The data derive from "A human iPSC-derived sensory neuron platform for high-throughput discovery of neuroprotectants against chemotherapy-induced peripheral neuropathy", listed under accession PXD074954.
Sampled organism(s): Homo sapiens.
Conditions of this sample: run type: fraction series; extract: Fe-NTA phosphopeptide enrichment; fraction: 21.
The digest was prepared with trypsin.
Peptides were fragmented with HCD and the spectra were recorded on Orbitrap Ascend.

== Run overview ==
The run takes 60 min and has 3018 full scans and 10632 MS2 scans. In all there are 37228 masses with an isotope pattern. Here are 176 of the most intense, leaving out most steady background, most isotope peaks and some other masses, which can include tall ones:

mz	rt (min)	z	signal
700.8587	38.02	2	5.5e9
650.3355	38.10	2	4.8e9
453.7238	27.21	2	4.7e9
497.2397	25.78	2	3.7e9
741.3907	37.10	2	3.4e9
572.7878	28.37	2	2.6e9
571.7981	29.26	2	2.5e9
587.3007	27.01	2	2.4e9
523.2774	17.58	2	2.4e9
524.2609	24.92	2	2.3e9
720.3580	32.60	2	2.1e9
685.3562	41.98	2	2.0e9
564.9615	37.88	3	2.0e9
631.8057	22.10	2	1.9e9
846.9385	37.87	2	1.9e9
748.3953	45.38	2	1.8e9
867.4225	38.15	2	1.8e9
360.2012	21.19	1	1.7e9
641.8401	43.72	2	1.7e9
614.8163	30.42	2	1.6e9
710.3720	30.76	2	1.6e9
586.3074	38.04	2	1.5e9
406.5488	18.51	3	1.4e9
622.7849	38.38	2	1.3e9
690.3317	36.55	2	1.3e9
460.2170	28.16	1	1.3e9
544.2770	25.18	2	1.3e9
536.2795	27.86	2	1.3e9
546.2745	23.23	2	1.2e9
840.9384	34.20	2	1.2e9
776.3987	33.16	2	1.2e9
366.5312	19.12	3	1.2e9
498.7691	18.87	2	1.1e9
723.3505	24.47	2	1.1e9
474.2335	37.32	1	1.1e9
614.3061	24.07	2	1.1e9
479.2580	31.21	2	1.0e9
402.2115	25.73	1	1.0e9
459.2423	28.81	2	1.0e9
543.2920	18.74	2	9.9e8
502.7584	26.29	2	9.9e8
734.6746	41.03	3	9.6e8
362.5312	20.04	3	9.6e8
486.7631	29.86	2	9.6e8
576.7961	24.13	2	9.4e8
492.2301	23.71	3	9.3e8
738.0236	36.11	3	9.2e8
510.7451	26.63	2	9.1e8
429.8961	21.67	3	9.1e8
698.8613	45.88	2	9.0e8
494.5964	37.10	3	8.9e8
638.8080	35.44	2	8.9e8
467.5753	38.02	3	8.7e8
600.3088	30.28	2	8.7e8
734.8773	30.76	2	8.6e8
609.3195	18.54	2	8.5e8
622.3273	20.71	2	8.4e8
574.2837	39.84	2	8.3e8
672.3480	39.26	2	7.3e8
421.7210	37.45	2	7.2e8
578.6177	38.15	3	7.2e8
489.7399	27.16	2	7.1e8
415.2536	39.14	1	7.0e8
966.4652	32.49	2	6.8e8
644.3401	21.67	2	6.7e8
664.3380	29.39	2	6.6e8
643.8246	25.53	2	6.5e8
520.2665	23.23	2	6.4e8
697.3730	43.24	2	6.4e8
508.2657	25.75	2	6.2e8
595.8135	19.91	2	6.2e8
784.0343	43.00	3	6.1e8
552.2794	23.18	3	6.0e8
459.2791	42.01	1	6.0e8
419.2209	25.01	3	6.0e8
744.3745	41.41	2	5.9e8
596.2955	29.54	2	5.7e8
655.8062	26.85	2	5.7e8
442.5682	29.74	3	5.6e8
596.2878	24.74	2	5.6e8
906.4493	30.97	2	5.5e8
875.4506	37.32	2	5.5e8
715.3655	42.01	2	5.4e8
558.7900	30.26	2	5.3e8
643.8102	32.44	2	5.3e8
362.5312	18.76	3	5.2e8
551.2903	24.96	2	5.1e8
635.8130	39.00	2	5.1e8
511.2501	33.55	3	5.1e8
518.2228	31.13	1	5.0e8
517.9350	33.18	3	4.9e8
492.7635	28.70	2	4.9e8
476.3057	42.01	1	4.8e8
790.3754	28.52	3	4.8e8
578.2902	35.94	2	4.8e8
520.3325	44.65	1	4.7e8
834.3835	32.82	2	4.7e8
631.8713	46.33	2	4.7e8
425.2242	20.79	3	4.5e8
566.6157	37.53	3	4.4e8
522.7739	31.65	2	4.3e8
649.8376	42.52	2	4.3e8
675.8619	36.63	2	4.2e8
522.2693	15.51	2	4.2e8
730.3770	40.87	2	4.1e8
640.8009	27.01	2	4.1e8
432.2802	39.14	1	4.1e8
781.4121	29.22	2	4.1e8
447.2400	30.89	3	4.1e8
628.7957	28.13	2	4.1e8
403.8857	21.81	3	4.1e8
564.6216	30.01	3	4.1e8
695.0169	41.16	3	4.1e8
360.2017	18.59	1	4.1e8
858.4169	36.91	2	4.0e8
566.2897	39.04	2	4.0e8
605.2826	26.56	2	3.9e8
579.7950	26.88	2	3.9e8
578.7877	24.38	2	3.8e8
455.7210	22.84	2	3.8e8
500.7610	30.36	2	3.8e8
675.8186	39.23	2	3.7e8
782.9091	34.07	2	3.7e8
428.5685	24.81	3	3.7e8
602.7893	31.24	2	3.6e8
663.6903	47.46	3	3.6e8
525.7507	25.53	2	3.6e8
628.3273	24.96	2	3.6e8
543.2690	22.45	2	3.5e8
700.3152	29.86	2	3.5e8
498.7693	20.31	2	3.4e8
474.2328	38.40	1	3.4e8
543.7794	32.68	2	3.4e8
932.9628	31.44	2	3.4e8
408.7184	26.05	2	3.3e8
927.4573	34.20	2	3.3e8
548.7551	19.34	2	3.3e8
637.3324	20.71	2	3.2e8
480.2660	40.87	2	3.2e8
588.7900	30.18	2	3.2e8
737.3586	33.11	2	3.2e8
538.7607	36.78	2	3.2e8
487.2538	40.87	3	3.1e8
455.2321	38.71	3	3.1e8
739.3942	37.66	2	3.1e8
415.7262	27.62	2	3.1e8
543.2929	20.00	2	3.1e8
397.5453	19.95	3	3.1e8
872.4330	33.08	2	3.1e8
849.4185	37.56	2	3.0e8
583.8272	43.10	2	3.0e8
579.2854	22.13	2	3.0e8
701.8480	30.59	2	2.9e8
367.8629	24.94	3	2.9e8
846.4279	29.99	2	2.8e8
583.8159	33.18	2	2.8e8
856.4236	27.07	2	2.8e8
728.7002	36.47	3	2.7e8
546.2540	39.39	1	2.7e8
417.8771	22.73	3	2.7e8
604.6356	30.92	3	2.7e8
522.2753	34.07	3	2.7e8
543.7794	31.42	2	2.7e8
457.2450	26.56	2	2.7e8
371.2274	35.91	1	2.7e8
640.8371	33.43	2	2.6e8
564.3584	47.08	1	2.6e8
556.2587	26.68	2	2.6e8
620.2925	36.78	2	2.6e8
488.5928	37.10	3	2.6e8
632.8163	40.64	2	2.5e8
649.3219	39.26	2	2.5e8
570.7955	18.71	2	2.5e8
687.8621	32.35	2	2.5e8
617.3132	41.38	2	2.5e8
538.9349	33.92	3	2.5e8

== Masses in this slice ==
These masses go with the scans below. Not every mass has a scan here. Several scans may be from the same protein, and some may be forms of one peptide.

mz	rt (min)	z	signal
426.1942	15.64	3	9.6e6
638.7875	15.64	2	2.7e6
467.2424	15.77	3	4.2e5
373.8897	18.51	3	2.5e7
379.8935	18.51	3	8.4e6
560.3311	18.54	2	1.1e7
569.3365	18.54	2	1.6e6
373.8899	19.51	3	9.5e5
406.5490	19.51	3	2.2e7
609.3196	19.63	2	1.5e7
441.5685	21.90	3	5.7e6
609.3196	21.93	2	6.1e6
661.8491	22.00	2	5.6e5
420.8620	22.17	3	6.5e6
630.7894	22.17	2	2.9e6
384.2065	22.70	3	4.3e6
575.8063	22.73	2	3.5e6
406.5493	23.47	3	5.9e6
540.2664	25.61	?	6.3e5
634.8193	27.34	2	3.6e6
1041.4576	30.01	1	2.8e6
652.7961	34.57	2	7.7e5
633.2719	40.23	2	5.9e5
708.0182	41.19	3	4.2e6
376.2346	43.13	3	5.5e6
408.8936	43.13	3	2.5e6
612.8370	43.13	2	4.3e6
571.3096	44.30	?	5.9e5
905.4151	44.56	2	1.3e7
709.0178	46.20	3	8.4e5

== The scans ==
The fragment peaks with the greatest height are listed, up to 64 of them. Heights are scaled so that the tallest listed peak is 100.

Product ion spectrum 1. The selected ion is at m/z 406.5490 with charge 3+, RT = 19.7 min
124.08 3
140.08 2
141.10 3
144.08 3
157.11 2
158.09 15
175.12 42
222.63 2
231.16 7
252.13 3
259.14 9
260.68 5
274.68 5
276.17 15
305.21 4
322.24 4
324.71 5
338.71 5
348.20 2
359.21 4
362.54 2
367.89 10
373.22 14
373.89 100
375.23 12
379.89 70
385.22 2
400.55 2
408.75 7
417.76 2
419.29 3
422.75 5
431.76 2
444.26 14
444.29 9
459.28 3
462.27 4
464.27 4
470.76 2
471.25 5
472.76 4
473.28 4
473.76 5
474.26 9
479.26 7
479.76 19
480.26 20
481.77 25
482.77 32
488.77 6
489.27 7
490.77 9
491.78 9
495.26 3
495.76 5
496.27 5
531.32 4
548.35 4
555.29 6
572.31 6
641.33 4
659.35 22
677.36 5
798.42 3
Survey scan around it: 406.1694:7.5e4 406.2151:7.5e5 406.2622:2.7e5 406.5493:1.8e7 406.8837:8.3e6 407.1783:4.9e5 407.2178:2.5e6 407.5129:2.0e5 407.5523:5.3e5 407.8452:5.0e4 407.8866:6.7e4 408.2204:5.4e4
Best candidate: [+304.2071]-RSQS[+79.9663]VTR
Est. probability: 98%
Competing matches: none close
Source protein: Cdc42 effector protein 4 (CDC42EP4, Q9H3Q1)
Peaks accounted for: y1-18 = 157.11, y1-17 = 158.09, y1 = 175.12, y4-98(2+) = 222.63, b1(2+) = 231.16, y2-17 = 259.14, b2(2+) = 274.68, y2 = 276.17, cleaved tag = 305.21, b3(2+) = 338.71, b4-98(2+) = 373.22, parent-98(3+) = 373.89, y3 = 375.23, parent-18(3+) = 400.55, b5-98(2+) = 422.75, y4-98 = 444.26, b6-98(2+) = 473.28, b2-17 = 531.32, b2 = 548.35, y5-98 = 572.31, y6-98 = 659.35

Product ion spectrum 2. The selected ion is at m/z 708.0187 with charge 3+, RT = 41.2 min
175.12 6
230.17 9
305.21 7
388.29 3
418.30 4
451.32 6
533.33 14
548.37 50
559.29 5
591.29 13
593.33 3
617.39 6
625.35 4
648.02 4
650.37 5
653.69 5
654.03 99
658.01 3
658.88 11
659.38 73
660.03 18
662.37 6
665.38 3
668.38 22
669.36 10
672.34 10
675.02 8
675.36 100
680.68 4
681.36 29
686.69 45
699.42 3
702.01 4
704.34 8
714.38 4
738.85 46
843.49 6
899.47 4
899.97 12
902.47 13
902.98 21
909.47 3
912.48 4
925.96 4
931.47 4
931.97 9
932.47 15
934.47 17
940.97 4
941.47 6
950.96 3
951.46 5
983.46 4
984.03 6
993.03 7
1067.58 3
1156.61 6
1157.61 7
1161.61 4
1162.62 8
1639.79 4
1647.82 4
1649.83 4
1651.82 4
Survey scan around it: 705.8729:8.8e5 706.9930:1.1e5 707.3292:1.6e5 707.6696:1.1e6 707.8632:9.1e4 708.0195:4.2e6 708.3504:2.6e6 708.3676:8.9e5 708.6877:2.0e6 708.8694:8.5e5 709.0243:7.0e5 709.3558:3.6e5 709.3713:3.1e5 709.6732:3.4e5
Best candidate: [+304.2071]-LDESM[+15.9949]ERPES[+79.9663]PK[+304.2071]
Est. probability: 99%
Competing matches: none close
Source protein: Chromatin remodeling regulator CECR2 (CECR2, Q9BXF3)
Peaks accounted for: cleaved tag = 305.21, b1 = 418.30, y1 = 451.32, b2 = 533.33, y2 = 548.37, b7(2+) = 591.29, y3-98 = 617.39, b3 = 662.37, parent-98(3+) = 675.36, parent-64(3+) = 686.69, parent-18(3+) = 702.01, b9(2+) = 704.34, b10-98(2+) = 738.85, y5-98 = 843.49, y5 = 941.47

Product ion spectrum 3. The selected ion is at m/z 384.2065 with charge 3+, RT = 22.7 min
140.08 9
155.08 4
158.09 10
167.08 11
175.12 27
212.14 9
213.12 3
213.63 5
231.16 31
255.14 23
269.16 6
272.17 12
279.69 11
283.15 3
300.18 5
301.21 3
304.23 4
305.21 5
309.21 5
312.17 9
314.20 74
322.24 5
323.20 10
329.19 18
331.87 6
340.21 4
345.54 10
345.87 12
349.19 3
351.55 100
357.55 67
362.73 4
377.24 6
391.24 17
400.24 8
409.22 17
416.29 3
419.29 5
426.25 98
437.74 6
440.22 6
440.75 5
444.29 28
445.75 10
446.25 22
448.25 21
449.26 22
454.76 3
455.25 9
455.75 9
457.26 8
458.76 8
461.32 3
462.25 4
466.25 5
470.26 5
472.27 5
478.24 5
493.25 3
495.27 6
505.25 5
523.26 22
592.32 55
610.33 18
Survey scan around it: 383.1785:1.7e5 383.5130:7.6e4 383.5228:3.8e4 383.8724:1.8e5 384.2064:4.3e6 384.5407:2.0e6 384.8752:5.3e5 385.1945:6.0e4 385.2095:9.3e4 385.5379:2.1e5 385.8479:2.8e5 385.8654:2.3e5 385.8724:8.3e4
Best candidate: [+304.2071]-RPS[+79.9663]PGPR
Est. probability: 99%
Competing matches: none close
Source protein: Katanin p60 ATPase-containing subunit A1 (KATNA1, O75449)
Peaks accounted for: internal PG = 155.08, y1-17 = 158.09, y1 = 175.12, y4(2+) = 213.63, b1(2+) = 231.16, y2-17 = 255.14, y2 = 272.17, b2(2+) = 279.69, cleaved tag = 305.21, y3-17 = 312.17, b3-98(2+) = 314.20, y3 = 329.19, parent-98(3+) = 351.55, b4-98(2+) = 362.73, b5-98(2+) = 391.24, y4-17 = 409.22, y4 = 426.25, b5(2+) = 440.22, b1 = 461.32, y5-98 = 495.27, y6-98 = 592.32

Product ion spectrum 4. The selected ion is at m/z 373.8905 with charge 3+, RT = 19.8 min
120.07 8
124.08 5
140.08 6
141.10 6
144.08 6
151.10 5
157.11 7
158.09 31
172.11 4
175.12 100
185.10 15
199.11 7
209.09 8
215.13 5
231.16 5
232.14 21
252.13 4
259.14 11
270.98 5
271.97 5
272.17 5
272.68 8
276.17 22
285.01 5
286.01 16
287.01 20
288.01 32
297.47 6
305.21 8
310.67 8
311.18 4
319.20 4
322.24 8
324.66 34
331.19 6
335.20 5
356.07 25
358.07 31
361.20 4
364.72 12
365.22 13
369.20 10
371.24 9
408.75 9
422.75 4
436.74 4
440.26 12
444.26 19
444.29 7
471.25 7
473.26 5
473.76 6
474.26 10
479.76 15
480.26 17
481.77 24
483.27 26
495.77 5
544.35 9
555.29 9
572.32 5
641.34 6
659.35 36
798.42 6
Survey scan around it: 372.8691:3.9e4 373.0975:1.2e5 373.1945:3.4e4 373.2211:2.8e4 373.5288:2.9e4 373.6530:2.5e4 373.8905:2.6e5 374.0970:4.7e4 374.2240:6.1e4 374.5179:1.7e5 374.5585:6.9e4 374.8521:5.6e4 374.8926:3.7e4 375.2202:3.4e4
Compared with scan 1, the neutral mass is about 97.98 Da lighter. Recurring here: scan 1's b1(2+), y1 and y2.
Best candidate: [+304.2071]-RSQS[-18.0106]VTR
Est. probability: 85%
Competing matches: other (prob. 15%)
Source protein: Cdc42 effector protein 4 (CDC42EP4, Q9H3Q1)
Peaks accounted for: y1-18 = 157.11, y1-17 = 158.09, y1 = 175.12, b1(2+) = 231.16, y2-17 = 259.14, y2 = 276.17, cleaved tag = 305.21, b5(2+) = 422.75, y4 = 444.26, y5-17 = 555.29, y5 = 572.32, y6-18 = 641.34, y6 = 659.35

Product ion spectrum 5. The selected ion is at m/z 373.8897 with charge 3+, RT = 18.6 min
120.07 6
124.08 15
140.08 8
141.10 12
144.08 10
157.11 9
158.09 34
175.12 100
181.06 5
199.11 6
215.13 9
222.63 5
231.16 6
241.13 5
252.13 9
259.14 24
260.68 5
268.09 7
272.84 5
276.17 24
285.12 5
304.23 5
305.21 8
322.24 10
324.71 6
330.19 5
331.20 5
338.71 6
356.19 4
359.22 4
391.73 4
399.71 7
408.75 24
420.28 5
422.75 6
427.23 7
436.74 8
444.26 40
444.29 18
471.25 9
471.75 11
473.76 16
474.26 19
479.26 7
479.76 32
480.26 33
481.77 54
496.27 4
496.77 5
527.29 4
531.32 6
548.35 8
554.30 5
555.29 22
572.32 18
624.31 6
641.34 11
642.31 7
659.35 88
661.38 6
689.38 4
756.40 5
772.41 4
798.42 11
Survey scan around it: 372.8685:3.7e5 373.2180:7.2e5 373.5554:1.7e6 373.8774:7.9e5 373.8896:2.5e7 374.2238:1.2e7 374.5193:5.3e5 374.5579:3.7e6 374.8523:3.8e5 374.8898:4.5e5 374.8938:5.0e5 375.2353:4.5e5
The same precursor as scan 4. Shared peaks include scan 4's b1(2+), b5(2+), y1, y2, y4, y5 and y6.
Best candidate: [+304.2071]-RSQS[-18.0106]VTR
Est. probability: 90%
Competing matches: none close
Source protein: Cdc42 effector protein 4 (CDC42EP4, Q9H3Q1)
Peaks accounted for: y1-18 = 157.11, y1-17 = 158.09, y1 = 175.12, y4(2+) = 222.63, b1(2+) = 231.16, y2-17 = 259.14, y2 = 276.17, internal SQS[-18.0106] = 285.12, cleaved tag = 305.21, b3-17(2+) = 330.19, b3(2+) = 338.71, b5(2+) = 422.75, y4-17 = 427.23, y4 = 444.26, b2-17 = 531.32, b2 = 548.35, y5-18 = 554.30, y5-17 = 555.29, y5 = 572.32, y6-18 = 641.34, y6-17 = 642.31, y6 = 659.35

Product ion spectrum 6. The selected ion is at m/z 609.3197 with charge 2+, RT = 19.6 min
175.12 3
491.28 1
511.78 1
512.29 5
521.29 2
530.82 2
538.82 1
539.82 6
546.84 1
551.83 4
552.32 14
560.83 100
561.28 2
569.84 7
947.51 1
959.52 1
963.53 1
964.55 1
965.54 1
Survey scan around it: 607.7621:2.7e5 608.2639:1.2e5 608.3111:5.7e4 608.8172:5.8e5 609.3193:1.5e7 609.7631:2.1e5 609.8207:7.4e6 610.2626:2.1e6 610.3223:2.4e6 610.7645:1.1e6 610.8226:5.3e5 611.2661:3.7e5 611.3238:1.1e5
Best candidate: [+304.2071]-RS[+79.9663]QSVTR
Est. probability: 30%
Competing matches: [+304.2071]-RSQS[+79.9663]VTR (prob. 20%); [+304.2071]-RSQSVT[+79.9663]R (prob. 10%); other (prob. 40%)
Too few site-determining ions to place the modification firmly.
Source protein: Cdc42 effector protein 4 (CDC42EP4, Q9H3Q1), if the peptide is right
Peaks accounted for (top candidate): y1 = 175.12

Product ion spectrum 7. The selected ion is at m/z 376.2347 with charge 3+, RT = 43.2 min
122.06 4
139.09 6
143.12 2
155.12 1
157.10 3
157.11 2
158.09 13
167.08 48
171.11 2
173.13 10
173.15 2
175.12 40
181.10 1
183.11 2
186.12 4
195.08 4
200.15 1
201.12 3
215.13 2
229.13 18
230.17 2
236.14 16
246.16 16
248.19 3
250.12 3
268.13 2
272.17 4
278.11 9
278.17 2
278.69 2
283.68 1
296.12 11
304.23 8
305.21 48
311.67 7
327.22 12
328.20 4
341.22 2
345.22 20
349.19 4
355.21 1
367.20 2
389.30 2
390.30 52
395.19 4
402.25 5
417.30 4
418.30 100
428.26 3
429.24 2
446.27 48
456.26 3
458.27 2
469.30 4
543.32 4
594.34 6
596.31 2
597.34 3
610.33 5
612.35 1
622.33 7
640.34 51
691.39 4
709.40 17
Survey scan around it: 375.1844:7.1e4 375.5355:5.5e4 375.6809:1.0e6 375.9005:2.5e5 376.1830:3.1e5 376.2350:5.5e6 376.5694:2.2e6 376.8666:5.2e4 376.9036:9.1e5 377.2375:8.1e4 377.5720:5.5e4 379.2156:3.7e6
Best candidate: [+304.2071]-LPS[-18.0106]PTVAR
Est. probability: 90%
Competing matches: none close
Source protein: Supervillin (SVIL, O95425)
Peaks accounted for: internal PS[-18.0106]-28 = 139.09, internal VA-28 = 143.12, y1-18 = 157.11, y1-17 = 158.09, internal PS[-18.0106] = 167.08, internal VA = 171.11, internal TV-28 = 173.13, y1 = 175.12, internal TV-18 = 183.11, internal TV = 201.12, y4-17(2+) = 215.13, y2-17 = 229.13, y2 = 246.16, internal S[-18.0106]PT-18 = 250.12, internal S[-18.0106]PT = 268.13, cleaved tag = 305.21, y3-17 = 328.20, y3 = 345.22, internal S[-18.0106]PTV = 367.20, a1 = 390.30, b1 = 418.30, y4-18 = 428.26, y4-17 = 429.24, y4 = 446.27, y5 = 543.32, y6-18 = 594.34, y6 = 612.35, y7-18 = 691.39, y7 = 709.40

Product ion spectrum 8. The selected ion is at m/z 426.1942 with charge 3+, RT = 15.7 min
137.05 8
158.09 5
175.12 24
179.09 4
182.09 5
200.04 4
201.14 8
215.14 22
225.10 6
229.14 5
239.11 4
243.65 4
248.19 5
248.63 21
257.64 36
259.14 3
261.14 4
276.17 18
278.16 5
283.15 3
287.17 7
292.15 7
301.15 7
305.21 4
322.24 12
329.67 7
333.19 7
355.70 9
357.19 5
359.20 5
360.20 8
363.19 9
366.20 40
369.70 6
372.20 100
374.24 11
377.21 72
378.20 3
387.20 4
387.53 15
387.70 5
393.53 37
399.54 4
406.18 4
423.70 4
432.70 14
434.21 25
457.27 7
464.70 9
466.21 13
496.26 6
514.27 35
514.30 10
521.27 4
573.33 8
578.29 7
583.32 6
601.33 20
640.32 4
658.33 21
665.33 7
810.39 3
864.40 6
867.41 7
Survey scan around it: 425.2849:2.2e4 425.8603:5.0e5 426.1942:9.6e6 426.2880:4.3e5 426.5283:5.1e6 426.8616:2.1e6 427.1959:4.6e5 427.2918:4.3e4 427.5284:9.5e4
Best candidate: [+304.2071]-S[+79.9663]M[+15.9949]GSHTTR
Est. probability: 99%
Competing matches: none close
Source protein: Cdc42 effector protein 4 (CDC42EP4, Q9H3Q1)
Peaks accounted for: y1-17 = 158.09, y1 = 175.12, internal SH = 225.10, internal HT = 239.11, y4-18(2+) = 248.63, y4(2+) = 257.64, y2-17 = 259.14, y2 = 276.17, y5-18(2+) = 292.15, y5(2+) = 301.15, cleaved tag = 305.21, y6(2+) = 329.67, y3-18 = 359.20, y3 = 377.21, parent-98(3+) = 393.53, y4-18 = 496.26, y4 = 514.27, b2-98 = 521.27, b3-98 = 578.29, y6-18 = 640.32, y6 = 658.33, b4-98 = 665.33

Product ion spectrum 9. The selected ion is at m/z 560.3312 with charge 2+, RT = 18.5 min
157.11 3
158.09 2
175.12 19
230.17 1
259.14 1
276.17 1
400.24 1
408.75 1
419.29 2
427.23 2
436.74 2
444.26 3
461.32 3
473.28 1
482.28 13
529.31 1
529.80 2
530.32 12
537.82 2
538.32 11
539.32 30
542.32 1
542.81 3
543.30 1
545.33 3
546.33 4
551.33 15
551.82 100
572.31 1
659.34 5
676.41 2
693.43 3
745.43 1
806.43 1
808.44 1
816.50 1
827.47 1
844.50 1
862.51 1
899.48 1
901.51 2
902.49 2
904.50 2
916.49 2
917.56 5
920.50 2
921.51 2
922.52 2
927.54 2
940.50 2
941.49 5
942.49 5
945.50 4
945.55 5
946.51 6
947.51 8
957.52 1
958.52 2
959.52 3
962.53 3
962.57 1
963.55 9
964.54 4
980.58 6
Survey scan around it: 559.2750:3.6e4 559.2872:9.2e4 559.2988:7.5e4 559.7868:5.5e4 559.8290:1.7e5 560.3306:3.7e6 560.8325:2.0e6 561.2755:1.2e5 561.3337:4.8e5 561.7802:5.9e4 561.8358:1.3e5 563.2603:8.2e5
The same neutral mass and time as scan 5, whose y2, y4, y5 and y6 recur. So it is probably the same peptide, though this scan can't settle it alone.
Best candidate: unknown

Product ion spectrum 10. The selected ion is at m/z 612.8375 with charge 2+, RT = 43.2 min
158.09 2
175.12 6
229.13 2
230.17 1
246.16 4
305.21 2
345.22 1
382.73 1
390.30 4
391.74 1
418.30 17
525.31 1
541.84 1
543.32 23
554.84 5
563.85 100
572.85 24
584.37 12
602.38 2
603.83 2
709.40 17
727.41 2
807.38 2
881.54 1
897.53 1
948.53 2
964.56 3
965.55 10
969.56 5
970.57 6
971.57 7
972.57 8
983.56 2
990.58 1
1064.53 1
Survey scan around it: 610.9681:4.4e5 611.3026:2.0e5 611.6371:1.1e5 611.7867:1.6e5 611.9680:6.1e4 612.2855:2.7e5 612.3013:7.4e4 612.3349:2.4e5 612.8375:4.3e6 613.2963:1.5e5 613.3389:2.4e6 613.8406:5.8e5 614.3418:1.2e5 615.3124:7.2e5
Relative to scan 7, the neutral mass is about 97.98 Da heavier. The peaks in common include that scan's b1, y1, y2, y3 and y5. Moved by the same mass: that scan's y7 to 807.38.
Best candidate: [+304.2071]-LPS[+79.9663]PTVAR
Est. probability: 95%
Competing matches: none close
Source protein: Supervillin (SVIL, O95425)
Peaks accounted for: y1-17 = 158.09, y1 = 175.12, y2-17 = 229.13, y2 = 246.16, cleaved tag = 305.21, y3 = 345.22, a1 = 390.30, b1 = 418.30, y5-18 = 525.31, y5 = 543.32, parent-98(2+) = 563.85, b3-98 = 584.37, parent-18(2+) = 603.83, y7-98 = 709.40, y7 = 807.38, b6-98 = 881.54

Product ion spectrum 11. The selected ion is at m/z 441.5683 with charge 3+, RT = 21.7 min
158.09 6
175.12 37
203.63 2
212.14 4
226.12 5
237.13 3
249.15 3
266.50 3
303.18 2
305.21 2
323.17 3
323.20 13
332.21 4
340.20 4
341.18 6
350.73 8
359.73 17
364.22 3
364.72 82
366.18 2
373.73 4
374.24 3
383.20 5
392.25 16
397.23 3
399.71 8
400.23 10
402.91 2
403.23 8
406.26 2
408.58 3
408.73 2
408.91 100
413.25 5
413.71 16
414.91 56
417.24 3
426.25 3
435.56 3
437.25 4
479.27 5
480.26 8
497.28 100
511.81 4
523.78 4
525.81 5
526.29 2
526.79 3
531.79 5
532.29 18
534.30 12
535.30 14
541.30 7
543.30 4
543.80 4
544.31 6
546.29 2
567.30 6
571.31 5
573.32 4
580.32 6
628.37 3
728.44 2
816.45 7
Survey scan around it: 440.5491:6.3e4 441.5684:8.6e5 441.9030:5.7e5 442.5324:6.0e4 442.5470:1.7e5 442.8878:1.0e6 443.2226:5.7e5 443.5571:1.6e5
Best candidate: [+304.2071]-SPRT[+79.9663]PPQR
Est. probability: 99%
Competing matches: none close
Source protein: UBX domain-containing protein 2B (UBXN2B, Q14CS0)
Peaks accounted for: y1-17 = 158.09, y1 = 175.12, internal PQ = 226.12, y4(2+) = 249.15, y2 = 303.18, cleaved tag = 305.21, internal PPQ = 323.17, b3(2+) = 323.20, b4-98(2+) = 364.72, y3-17 = 383.20, b1 = 392.25, y3 = 400.23, parent-98(3+) = 408.91, b5-98(2+) = 413.25, b4(2+) = 413.71, y7-98(2+) = 417.24, parent-18(3+) = 435.56, y4-18 = 479.27, y4-17 = 480.26, y4 = 497.28, b7-98(2+) = 525.81, y5-98 = 580.32, b3-17 = 628.37, b4-98 = 728.44

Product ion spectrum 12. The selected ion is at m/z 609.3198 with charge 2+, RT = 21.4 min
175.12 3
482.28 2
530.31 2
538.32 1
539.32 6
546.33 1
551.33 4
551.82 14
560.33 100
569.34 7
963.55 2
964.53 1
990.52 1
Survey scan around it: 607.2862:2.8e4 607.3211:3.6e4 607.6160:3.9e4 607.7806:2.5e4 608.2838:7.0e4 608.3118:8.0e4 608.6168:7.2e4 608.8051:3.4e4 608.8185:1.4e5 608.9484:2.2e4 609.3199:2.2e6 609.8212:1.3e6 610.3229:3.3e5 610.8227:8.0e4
Best candidate: [+304.2071]-RS[+79.9663]QSVTR
Est. probability: 25%
Competing matches: [+304.2071]-RSQS[+79.9663]VTR (prob. 25%); [+304.2071]-RSQSVT[+79.9663]R (prob. 10%); other (prob. 40%)
Too few site-determining ions to place the modification firmly.
Source protein: Cdc42 effector protein 4 (CDC42EP4, Q9H3Q1), if the peptide is right
Peaks accounted for (top candidate): y1 = 175.12, parent-98(2+) = 560.33

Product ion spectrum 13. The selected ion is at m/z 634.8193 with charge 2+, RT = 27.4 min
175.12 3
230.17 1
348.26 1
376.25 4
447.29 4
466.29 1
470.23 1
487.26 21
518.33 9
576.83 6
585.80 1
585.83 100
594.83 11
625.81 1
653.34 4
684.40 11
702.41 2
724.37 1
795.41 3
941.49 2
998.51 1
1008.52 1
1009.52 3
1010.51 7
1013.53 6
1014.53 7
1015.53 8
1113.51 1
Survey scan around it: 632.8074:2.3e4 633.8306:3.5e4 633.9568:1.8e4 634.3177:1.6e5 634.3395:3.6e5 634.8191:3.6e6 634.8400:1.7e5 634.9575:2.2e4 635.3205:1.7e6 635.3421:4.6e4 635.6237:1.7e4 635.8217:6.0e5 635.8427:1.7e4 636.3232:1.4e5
Best candidate: [+304.2071]-AAAPS[+79.9663]PGSAR
Est. probability: 99%
Competing matches: none close
Source protein: Cdc42 effector protein 4 (CDC42EP4, Q9H3Q1)
Peaks accounted for: y1 = 175.12, a1 = 348.26, b1 = 376.25, b2 = 447.29, y5-17 = 470.23, y5 = 487.26, b3 = 518.33, parent-98(2+) = 585.83, parent-18(2+) = 625.81, y7-98 = 653.34, b5-98 = 684.40, y8-98 = 724.37, y9-98 = 795.41

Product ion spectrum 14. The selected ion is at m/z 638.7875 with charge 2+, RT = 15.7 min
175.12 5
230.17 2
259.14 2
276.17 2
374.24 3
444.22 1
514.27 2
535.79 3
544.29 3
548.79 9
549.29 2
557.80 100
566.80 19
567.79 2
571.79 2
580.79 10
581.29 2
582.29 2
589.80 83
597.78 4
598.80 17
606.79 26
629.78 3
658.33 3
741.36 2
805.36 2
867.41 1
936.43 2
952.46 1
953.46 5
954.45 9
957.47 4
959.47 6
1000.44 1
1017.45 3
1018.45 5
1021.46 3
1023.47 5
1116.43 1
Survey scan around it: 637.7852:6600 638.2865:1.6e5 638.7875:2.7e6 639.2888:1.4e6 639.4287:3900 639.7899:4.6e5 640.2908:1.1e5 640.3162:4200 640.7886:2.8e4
Same neutral mass as scan 8, in a different charge state and at about the same time. Recurring here: that scan's y1, y2, y4 and y6.
Best candidate: [+304.2071]-S[+79.9663]M[+15.9949]GSHTTR
Est. probability: 99%
Competing matches: none close
Source protein: Cdc42 effector protein 4 (CDC42EP4, Q9H3Q1)
Peaks accounted for: y1 = 175.12, y2-17 = 259.14, y2 = 276.17, a1 = 444.22, y4 = 514.27, parent-98(2+) = 589.80, parent-64(2+) = 606.79, parent-18(2+) = 629.78, y6 = 658.33, y7-64 = 741.36, y7 = 805.36

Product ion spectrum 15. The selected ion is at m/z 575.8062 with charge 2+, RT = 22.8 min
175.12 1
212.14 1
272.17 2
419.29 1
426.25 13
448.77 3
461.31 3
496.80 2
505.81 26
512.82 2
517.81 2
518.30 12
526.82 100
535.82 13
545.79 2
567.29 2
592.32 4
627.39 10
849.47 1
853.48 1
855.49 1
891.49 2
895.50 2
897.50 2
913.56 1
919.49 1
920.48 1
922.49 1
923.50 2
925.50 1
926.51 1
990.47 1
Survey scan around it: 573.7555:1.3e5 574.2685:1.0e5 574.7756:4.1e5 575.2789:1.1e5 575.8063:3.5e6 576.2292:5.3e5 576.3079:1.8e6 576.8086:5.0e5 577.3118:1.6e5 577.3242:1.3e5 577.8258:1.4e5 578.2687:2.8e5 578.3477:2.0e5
Same neutral mass as scan 3, at another charge and at about the same time. The peaks in common include that scan's b1, y1, y2 and y4.
Best candidate: [+304.2071]-RPS[+79.9663]PGPR
Est. probability: 99%
Competing matches: none close
Source protein: Katanin p60 ATPase-containing subunit A1 (KATNA1, O75449)
Peaks accounted for: y1 = 175.12, y2 = 272.17, y4 = 426.25, b1 = 461.31, parent-98(2+) = 526.82, parent-17(2+) = 567.29, y6-98 = 592.32, b3-98 = 627.39

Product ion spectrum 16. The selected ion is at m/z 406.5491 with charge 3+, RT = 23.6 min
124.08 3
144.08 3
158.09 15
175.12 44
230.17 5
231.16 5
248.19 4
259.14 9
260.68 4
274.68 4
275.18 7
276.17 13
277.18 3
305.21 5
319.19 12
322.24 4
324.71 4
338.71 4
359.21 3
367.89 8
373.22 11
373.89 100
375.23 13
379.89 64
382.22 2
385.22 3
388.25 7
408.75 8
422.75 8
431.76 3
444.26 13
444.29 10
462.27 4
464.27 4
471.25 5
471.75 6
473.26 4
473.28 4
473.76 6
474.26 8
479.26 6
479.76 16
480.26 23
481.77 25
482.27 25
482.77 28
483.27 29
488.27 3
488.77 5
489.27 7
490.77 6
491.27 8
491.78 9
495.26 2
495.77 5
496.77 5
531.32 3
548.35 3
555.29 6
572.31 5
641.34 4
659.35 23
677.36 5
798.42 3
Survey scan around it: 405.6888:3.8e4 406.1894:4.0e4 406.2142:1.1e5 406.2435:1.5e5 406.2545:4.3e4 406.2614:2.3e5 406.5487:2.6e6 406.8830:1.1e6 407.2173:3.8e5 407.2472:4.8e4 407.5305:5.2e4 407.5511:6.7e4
The same precursor as scan 1, but 4 min later. The peaks in common include scan 1's b1(2+), b2, b2(2+), b3(2+), y1, y2 and y3.
Best candidate: [+304.2071]-RSQS[+79.9663]VTR
Est. probability: 99%
Competing matches: none close
Source protein: Cdc42 effector protein 4 (CDC42EP4, Q9H3Q1)
Peaks accounted for: y1-17 = 158.09, y1 = 175.12, b1(2+) = 231.16, y2-17 = 259.14, b2(2+) = 274.68, y2 = 276.17, cleaved tag = 305.21, b3(2+) = 338.71, b4-98(2+) = 373.22, parent-98(3+) = 373.89, y3 = 375.23, b5-98(2+) = 422.75, y4-98 = 444.26, b6-98(2+) = 473.28, b2-17 = 531.32, b2 = 548.35, y5-98 = 572.31, y6-98 = 659.35

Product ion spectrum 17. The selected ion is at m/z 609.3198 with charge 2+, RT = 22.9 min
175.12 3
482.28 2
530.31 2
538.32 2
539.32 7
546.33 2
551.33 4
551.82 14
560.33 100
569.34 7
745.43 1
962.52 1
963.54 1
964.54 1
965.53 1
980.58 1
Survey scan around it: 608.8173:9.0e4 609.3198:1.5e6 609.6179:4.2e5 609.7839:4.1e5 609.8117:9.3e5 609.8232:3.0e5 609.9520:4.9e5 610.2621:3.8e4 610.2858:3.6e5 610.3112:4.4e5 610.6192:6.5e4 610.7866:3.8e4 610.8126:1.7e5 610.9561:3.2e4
Best candidate: [+304.2071]-RS[+79.9663]QSVTR
Est. probability: 45%
Competing matches: [+304.2071]-RSQS[+79.9663]VTR (prob. 40%); [+304.2071]-RSQSVT[+79.9663]R (prob. 5%)
Too few site-determining ions to place the modification firmly.
Source protein: Cdc42 effector protein 4 (CDC42EP4, Q9H3Q1)
Peaks accounted for (top candidate): y1 = 175.12, parent-98(2+) = 560.33, b4-98 = 745.43

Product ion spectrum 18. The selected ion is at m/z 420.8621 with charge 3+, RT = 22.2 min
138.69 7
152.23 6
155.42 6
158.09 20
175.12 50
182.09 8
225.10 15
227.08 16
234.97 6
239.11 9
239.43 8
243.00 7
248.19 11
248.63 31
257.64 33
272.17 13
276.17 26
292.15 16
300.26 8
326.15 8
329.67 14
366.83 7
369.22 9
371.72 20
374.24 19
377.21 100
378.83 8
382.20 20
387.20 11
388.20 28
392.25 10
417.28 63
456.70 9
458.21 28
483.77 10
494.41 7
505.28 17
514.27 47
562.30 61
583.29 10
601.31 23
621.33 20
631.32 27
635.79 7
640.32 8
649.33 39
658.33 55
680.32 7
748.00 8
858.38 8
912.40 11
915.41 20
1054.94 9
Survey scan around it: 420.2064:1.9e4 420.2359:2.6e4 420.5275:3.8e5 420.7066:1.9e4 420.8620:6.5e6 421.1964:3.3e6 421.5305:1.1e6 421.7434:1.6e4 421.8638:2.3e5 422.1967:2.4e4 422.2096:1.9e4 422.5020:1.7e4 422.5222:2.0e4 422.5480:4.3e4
Compared with scan 14, this peptide measures about 16.00 Da lighter. Recurring here: scan 14's y1, y2, y4 and y6.
Best candidate: [+304.2071]-S[+79.9663]MGSHTTR
Est. probability: 99%
Competing matches: none close
Source protein: Cdc42 effector protein 4 (CDC42EP4, Q9H3Q1)
Peaks accounted for: y1-17 = 158.09, y1 = 175.12, internal SH = 225.10, internal HT = 239.11, y4-18(2+) = 248.63, y4(2+) = 257.64, y2 = 276.17, y5-18(2+) = 292.15, internal SHT = 326.15, y6(2+) = 329.67, y3 = 377.21, parent-98(3+) = 388.20, b2-98 = 505.28, y4 = 514.27, b3-98 = 562.30, y5-18 = 583.29, y5 = 601.31, y6-18 = 640.32, b4-98 = 649.33, y6 = 658.33

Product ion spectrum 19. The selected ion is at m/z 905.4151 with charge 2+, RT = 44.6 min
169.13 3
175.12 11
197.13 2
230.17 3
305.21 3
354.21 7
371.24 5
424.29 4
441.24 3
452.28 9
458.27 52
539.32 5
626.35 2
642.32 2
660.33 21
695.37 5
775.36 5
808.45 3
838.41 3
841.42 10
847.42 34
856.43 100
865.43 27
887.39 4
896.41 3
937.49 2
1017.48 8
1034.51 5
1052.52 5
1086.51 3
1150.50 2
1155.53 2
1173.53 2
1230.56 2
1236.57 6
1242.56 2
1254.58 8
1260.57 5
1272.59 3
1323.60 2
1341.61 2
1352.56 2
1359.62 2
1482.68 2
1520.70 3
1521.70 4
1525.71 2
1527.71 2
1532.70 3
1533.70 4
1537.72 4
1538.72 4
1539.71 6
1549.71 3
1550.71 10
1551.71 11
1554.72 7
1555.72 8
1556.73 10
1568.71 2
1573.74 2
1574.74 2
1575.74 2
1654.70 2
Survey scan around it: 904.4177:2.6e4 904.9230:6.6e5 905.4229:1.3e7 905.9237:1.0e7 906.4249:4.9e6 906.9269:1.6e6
Best candidate: [+304.2071]-FSSSIEN[+0.9840]S[+79.9663]DSPVR
Est. probability: 85%
Competing matches: other (prob. 15%)
Source protein: Supervillin (SVIL, O95425)
Peaks accounted for: internal PV-28 = 169.13, y1 = 175.12, internal PV = 197.13, cleaved tag = 305.21, y3-17 = 354.21, y3 = 371.24, a1 = 424.29, y4-17 = 441.24, b1 = 452.28, y4 = 458.27, b2 = 539.32, b3 = 626.35, y6-98 = 642.32, b4-18 = 695.37, b5-18 = 808.45, parent-98(2+) = 856.43, parent-18(2+) = 896.41, b6-18 = 937.49, b7-18 = 1052.52, y10-98 = 1086.51, y11-98 = 1173.53, b9-98 = 1254.58, y12-98 = 1260.57, b10-98 = 1341.61, b9 = 1352.56

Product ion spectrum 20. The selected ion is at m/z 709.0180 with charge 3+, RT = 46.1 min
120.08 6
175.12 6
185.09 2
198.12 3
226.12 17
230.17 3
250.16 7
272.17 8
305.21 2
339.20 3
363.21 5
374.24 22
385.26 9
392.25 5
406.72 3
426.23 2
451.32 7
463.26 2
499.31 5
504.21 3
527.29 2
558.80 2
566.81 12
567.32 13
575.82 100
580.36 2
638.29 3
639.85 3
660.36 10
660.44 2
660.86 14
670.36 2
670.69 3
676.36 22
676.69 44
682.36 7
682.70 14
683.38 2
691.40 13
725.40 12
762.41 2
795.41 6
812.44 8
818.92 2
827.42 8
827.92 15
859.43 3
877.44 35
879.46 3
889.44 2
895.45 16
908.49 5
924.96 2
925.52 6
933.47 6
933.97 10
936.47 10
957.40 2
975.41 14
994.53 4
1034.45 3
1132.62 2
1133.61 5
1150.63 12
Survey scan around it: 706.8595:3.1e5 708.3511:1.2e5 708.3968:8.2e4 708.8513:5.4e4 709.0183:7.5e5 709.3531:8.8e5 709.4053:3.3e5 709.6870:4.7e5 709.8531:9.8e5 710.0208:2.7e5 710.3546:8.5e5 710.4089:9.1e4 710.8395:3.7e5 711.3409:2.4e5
Best candidate: [+304.2071]-S[+79.9663]PSFGDPQLSPEARPR
Est. probability: 90%
Competing matches: [+304.2071]-SPS[+79.9663]FGDPQLSPEARPR (prob. 10%)
Too few site-determining ions to place the modification firmly.
Source protein: a variant or close relative of Supervillin (SVIL, O95425)
Peaks accounted for (top candidate): imm F = 120.08, y1 = 175.12, internal PS = 185.09, internal PQ-28 = 198.12, internal PQ = 226.12, y4(2+) = 250.16, y2 = 272.17, cleaved tag = 305.21, internal PQL = 339.20, y6(2+) = 363.21, y7(2+) = 406.72, internal PQLS = 426.23, y8(2+) = 463.26, y4 = 499.31, internal PSFGD = 504.21, y9(2+) = 527.29, y10-18(2+) = 566.81, y10-18(2+) iso1 = 567.32, y10(2+) = 575.82, b3-18 = 638.29, parent-98(3+) = 676.36, parent-98(3+) iso1 = 676.69, y6 = 725.40, b5-98 = 762.41, y7-17 = 795.41, y7 = 812.44, y15(2+) = 827.42, y15(2+) iso1 = 827.92, b6-98 = 877.44, y8-17 = 908.49, y8 = 925.52, b6-18 = 957.40, b6 = 975.41, y10-18 = 1132.62, y10-17 = 1133.61, y10 = 1150.63

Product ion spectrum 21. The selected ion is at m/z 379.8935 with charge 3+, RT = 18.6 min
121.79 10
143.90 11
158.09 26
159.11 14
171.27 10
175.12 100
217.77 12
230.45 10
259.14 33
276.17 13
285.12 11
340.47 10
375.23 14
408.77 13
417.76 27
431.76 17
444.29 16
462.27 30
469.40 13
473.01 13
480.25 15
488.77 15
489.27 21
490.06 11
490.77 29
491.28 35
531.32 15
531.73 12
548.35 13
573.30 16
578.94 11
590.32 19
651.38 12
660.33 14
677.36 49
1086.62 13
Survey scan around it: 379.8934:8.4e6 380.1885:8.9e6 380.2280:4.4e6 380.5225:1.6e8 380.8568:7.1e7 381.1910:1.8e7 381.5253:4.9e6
Relative to scan 4, the neutral mass is about 18.01 Da heavier. Shared peaks include scan 4's y1 and y2. Moved by the same mass, divided by the ion's charge: that scan's b5(2+) to 431.76, y4 to 462.27, y5 to 590.32, y6 to 677.36.
Best candidate: [+304.2071]-RSQSVTR
Est. probability: 99%
Competing matches: none close
Source protein: Cdc42 effector protein 4 (CDC42EP4, Q9H3Q1)
Peaks accounted for: y1-17 = 158.09, y1 = 175.12, y2-17 = 259.14, y2 = 276.17, y3 = 375.23, b5(2+) = 431.76, y4 = 462.27, b2-17 = 531.32, b2 = 548.35, y5-17 = 573.30, y5 = 590.32, y6-17 = 660.33, y6 = 677.36

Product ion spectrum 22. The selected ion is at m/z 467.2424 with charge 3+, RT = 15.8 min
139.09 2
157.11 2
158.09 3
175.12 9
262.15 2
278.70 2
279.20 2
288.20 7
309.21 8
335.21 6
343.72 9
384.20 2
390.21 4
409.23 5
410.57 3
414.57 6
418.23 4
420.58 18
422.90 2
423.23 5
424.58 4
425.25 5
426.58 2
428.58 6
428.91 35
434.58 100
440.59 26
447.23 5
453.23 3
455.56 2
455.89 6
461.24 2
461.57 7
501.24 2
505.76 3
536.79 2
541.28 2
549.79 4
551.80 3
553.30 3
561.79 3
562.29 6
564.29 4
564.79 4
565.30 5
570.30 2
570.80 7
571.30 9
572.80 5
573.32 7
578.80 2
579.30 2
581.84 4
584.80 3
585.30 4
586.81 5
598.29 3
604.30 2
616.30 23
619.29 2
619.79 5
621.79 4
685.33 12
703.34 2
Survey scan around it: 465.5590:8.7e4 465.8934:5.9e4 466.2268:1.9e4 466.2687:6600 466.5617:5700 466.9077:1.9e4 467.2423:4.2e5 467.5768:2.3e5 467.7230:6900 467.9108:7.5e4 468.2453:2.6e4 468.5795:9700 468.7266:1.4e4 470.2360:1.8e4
Best candidate: [+304.2071]-RRS[+79.9663]PEQSR
Est. probability: 99%
Competing matches: none close
Source protein: Protein FAM117B (FAM117B, Q6P1L5)
Peaks accounted for: y1-18 = 157.11, y1-17 = 158.09, y1 = 175.12, y2 = 262.15, b2(2+) = 309.21, b3-98(2+) = 343.72, b3-17(2+) = 384.20, y3 = 390.21, parent-98(3+) = 434.58, parent-18(3+) = 461.24, parent-17(3+) = 461.57, y4-18 = 501.24, b5(2+) = 505.76, y5-18 = 598.29, b7-18(2+) = 604.30, y5 = 616.30, y6-98 = 685.33

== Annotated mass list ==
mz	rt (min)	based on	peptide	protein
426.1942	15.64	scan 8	[+304.2071]-S[+79.9663]M[+15.9949]GSHTTR	CDC42EP4
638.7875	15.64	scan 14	[+304.2071]-S[+79.9663]M[+15.9949]GSHTTR	CDC42EP4
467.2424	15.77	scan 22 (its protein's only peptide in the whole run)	[+304.2071]-RRS[+79.9663]PEQSR	FAM117B (rests on one peptide)
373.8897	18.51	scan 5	[+304.2071]-RSQS[-18.0106]VTR	CDC42EP4
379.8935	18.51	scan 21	[+304.2071]-RSQSVTR	CDC42EP4
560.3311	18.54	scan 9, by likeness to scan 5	[+304.2071]-RSQS[-18.0106]VTR	CDC42EP4
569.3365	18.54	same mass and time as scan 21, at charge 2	[+304.2071]-RSQSVTR	CDC42EP4
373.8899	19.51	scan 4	[+304.2071]-RSQS[-18.0106]VTR	CDC42EP4
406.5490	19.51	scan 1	[+304.2071]-RSQS[+79.9663]VTR	CDC42EP4
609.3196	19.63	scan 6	[+304.2071]-RS[+79.9663]QSVTR (only a guess)	CDC42EP4, if the peptide is right
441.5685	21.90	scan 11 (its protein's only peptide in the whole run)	[+304.2071]-SPRT[+79.9663]PPQR	UBXN2B (rests on one peptide)
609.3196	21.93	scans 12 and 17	[+304.2071]-RS[+79.9663]QSVTR (site uncertain)	CDC42EP4
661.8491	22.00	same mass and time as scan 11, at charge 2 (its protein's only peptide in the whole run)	[+304.2071]-SPRT[+79.9663]PPQR	UBXN2B (rests on one peptide)
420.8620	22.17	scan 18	[+304.2071]-S[+79.9663]MGSHTTR	CDC42EP4
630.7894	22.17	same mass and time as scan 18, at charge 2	[+304.2071]-S[+79.9663]MGSHTTR	CDC42EP4
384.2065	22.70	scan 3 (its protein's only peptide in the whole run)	[+304.2071]-RPS[+79.9663]PGPR	KATNA1 (rests on one peptide)
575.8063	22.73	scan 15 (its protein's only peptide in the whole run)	[+304.2071]-RPS[+79.9663]PGPR	KATNA1 (rests on one peptide)
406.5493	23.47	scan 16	[+304.2071]-RSQS[+79.9663]VTR	CDC42EP4
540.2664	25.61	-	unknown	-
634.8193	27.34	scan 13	[+304.2071]-AAAPS[+79.9663]PGSAR	CDC42EP4
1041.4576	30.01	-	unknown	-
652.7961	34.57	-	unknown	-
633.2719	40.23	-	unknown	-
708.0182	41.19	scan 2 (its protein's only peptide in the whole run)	[+304.2071]-LDESM[+15.9949]ERPES[+79.9663]PK[+304.2071]	CECR2 (rests on one peptide)
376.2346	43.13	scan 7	[+304.2071]-LPS[-18.0106]PTVAR	SVIL
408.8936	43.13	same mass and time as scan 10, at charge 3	[+304.2071]-LPS[+79.9663]PTVAR	SVIL
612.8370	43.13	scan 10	[+304.2071]-LPS[+79.9663]PTVAR	SVIL
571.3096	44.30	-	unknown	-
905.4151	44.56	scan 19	[+304.2071]-FSSSIEN[+0.9840]S[+79.9663]DSPVR	SVIL
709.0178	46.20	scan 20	[+304.2071]-S[+79.9663]PSFGDPQLSPEARPR (site uncertain)	a variant or close relative of SVIL

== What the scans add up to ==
- Scans 1, 4, 5, 8, 13, 14, 16, 17, 18 and 21: 3 peptides of Cdc42 effector protein 4 (CDC42EP4, Q9H3Q1). These scans cover residues 88-94 and 288-305 of its 356 residues. Scans 6 and 12 may belong here too.
- Scans 7, 10, 19 and 20: 3 peptides of Supervillin (SVIL, O95425) or of its close relatives.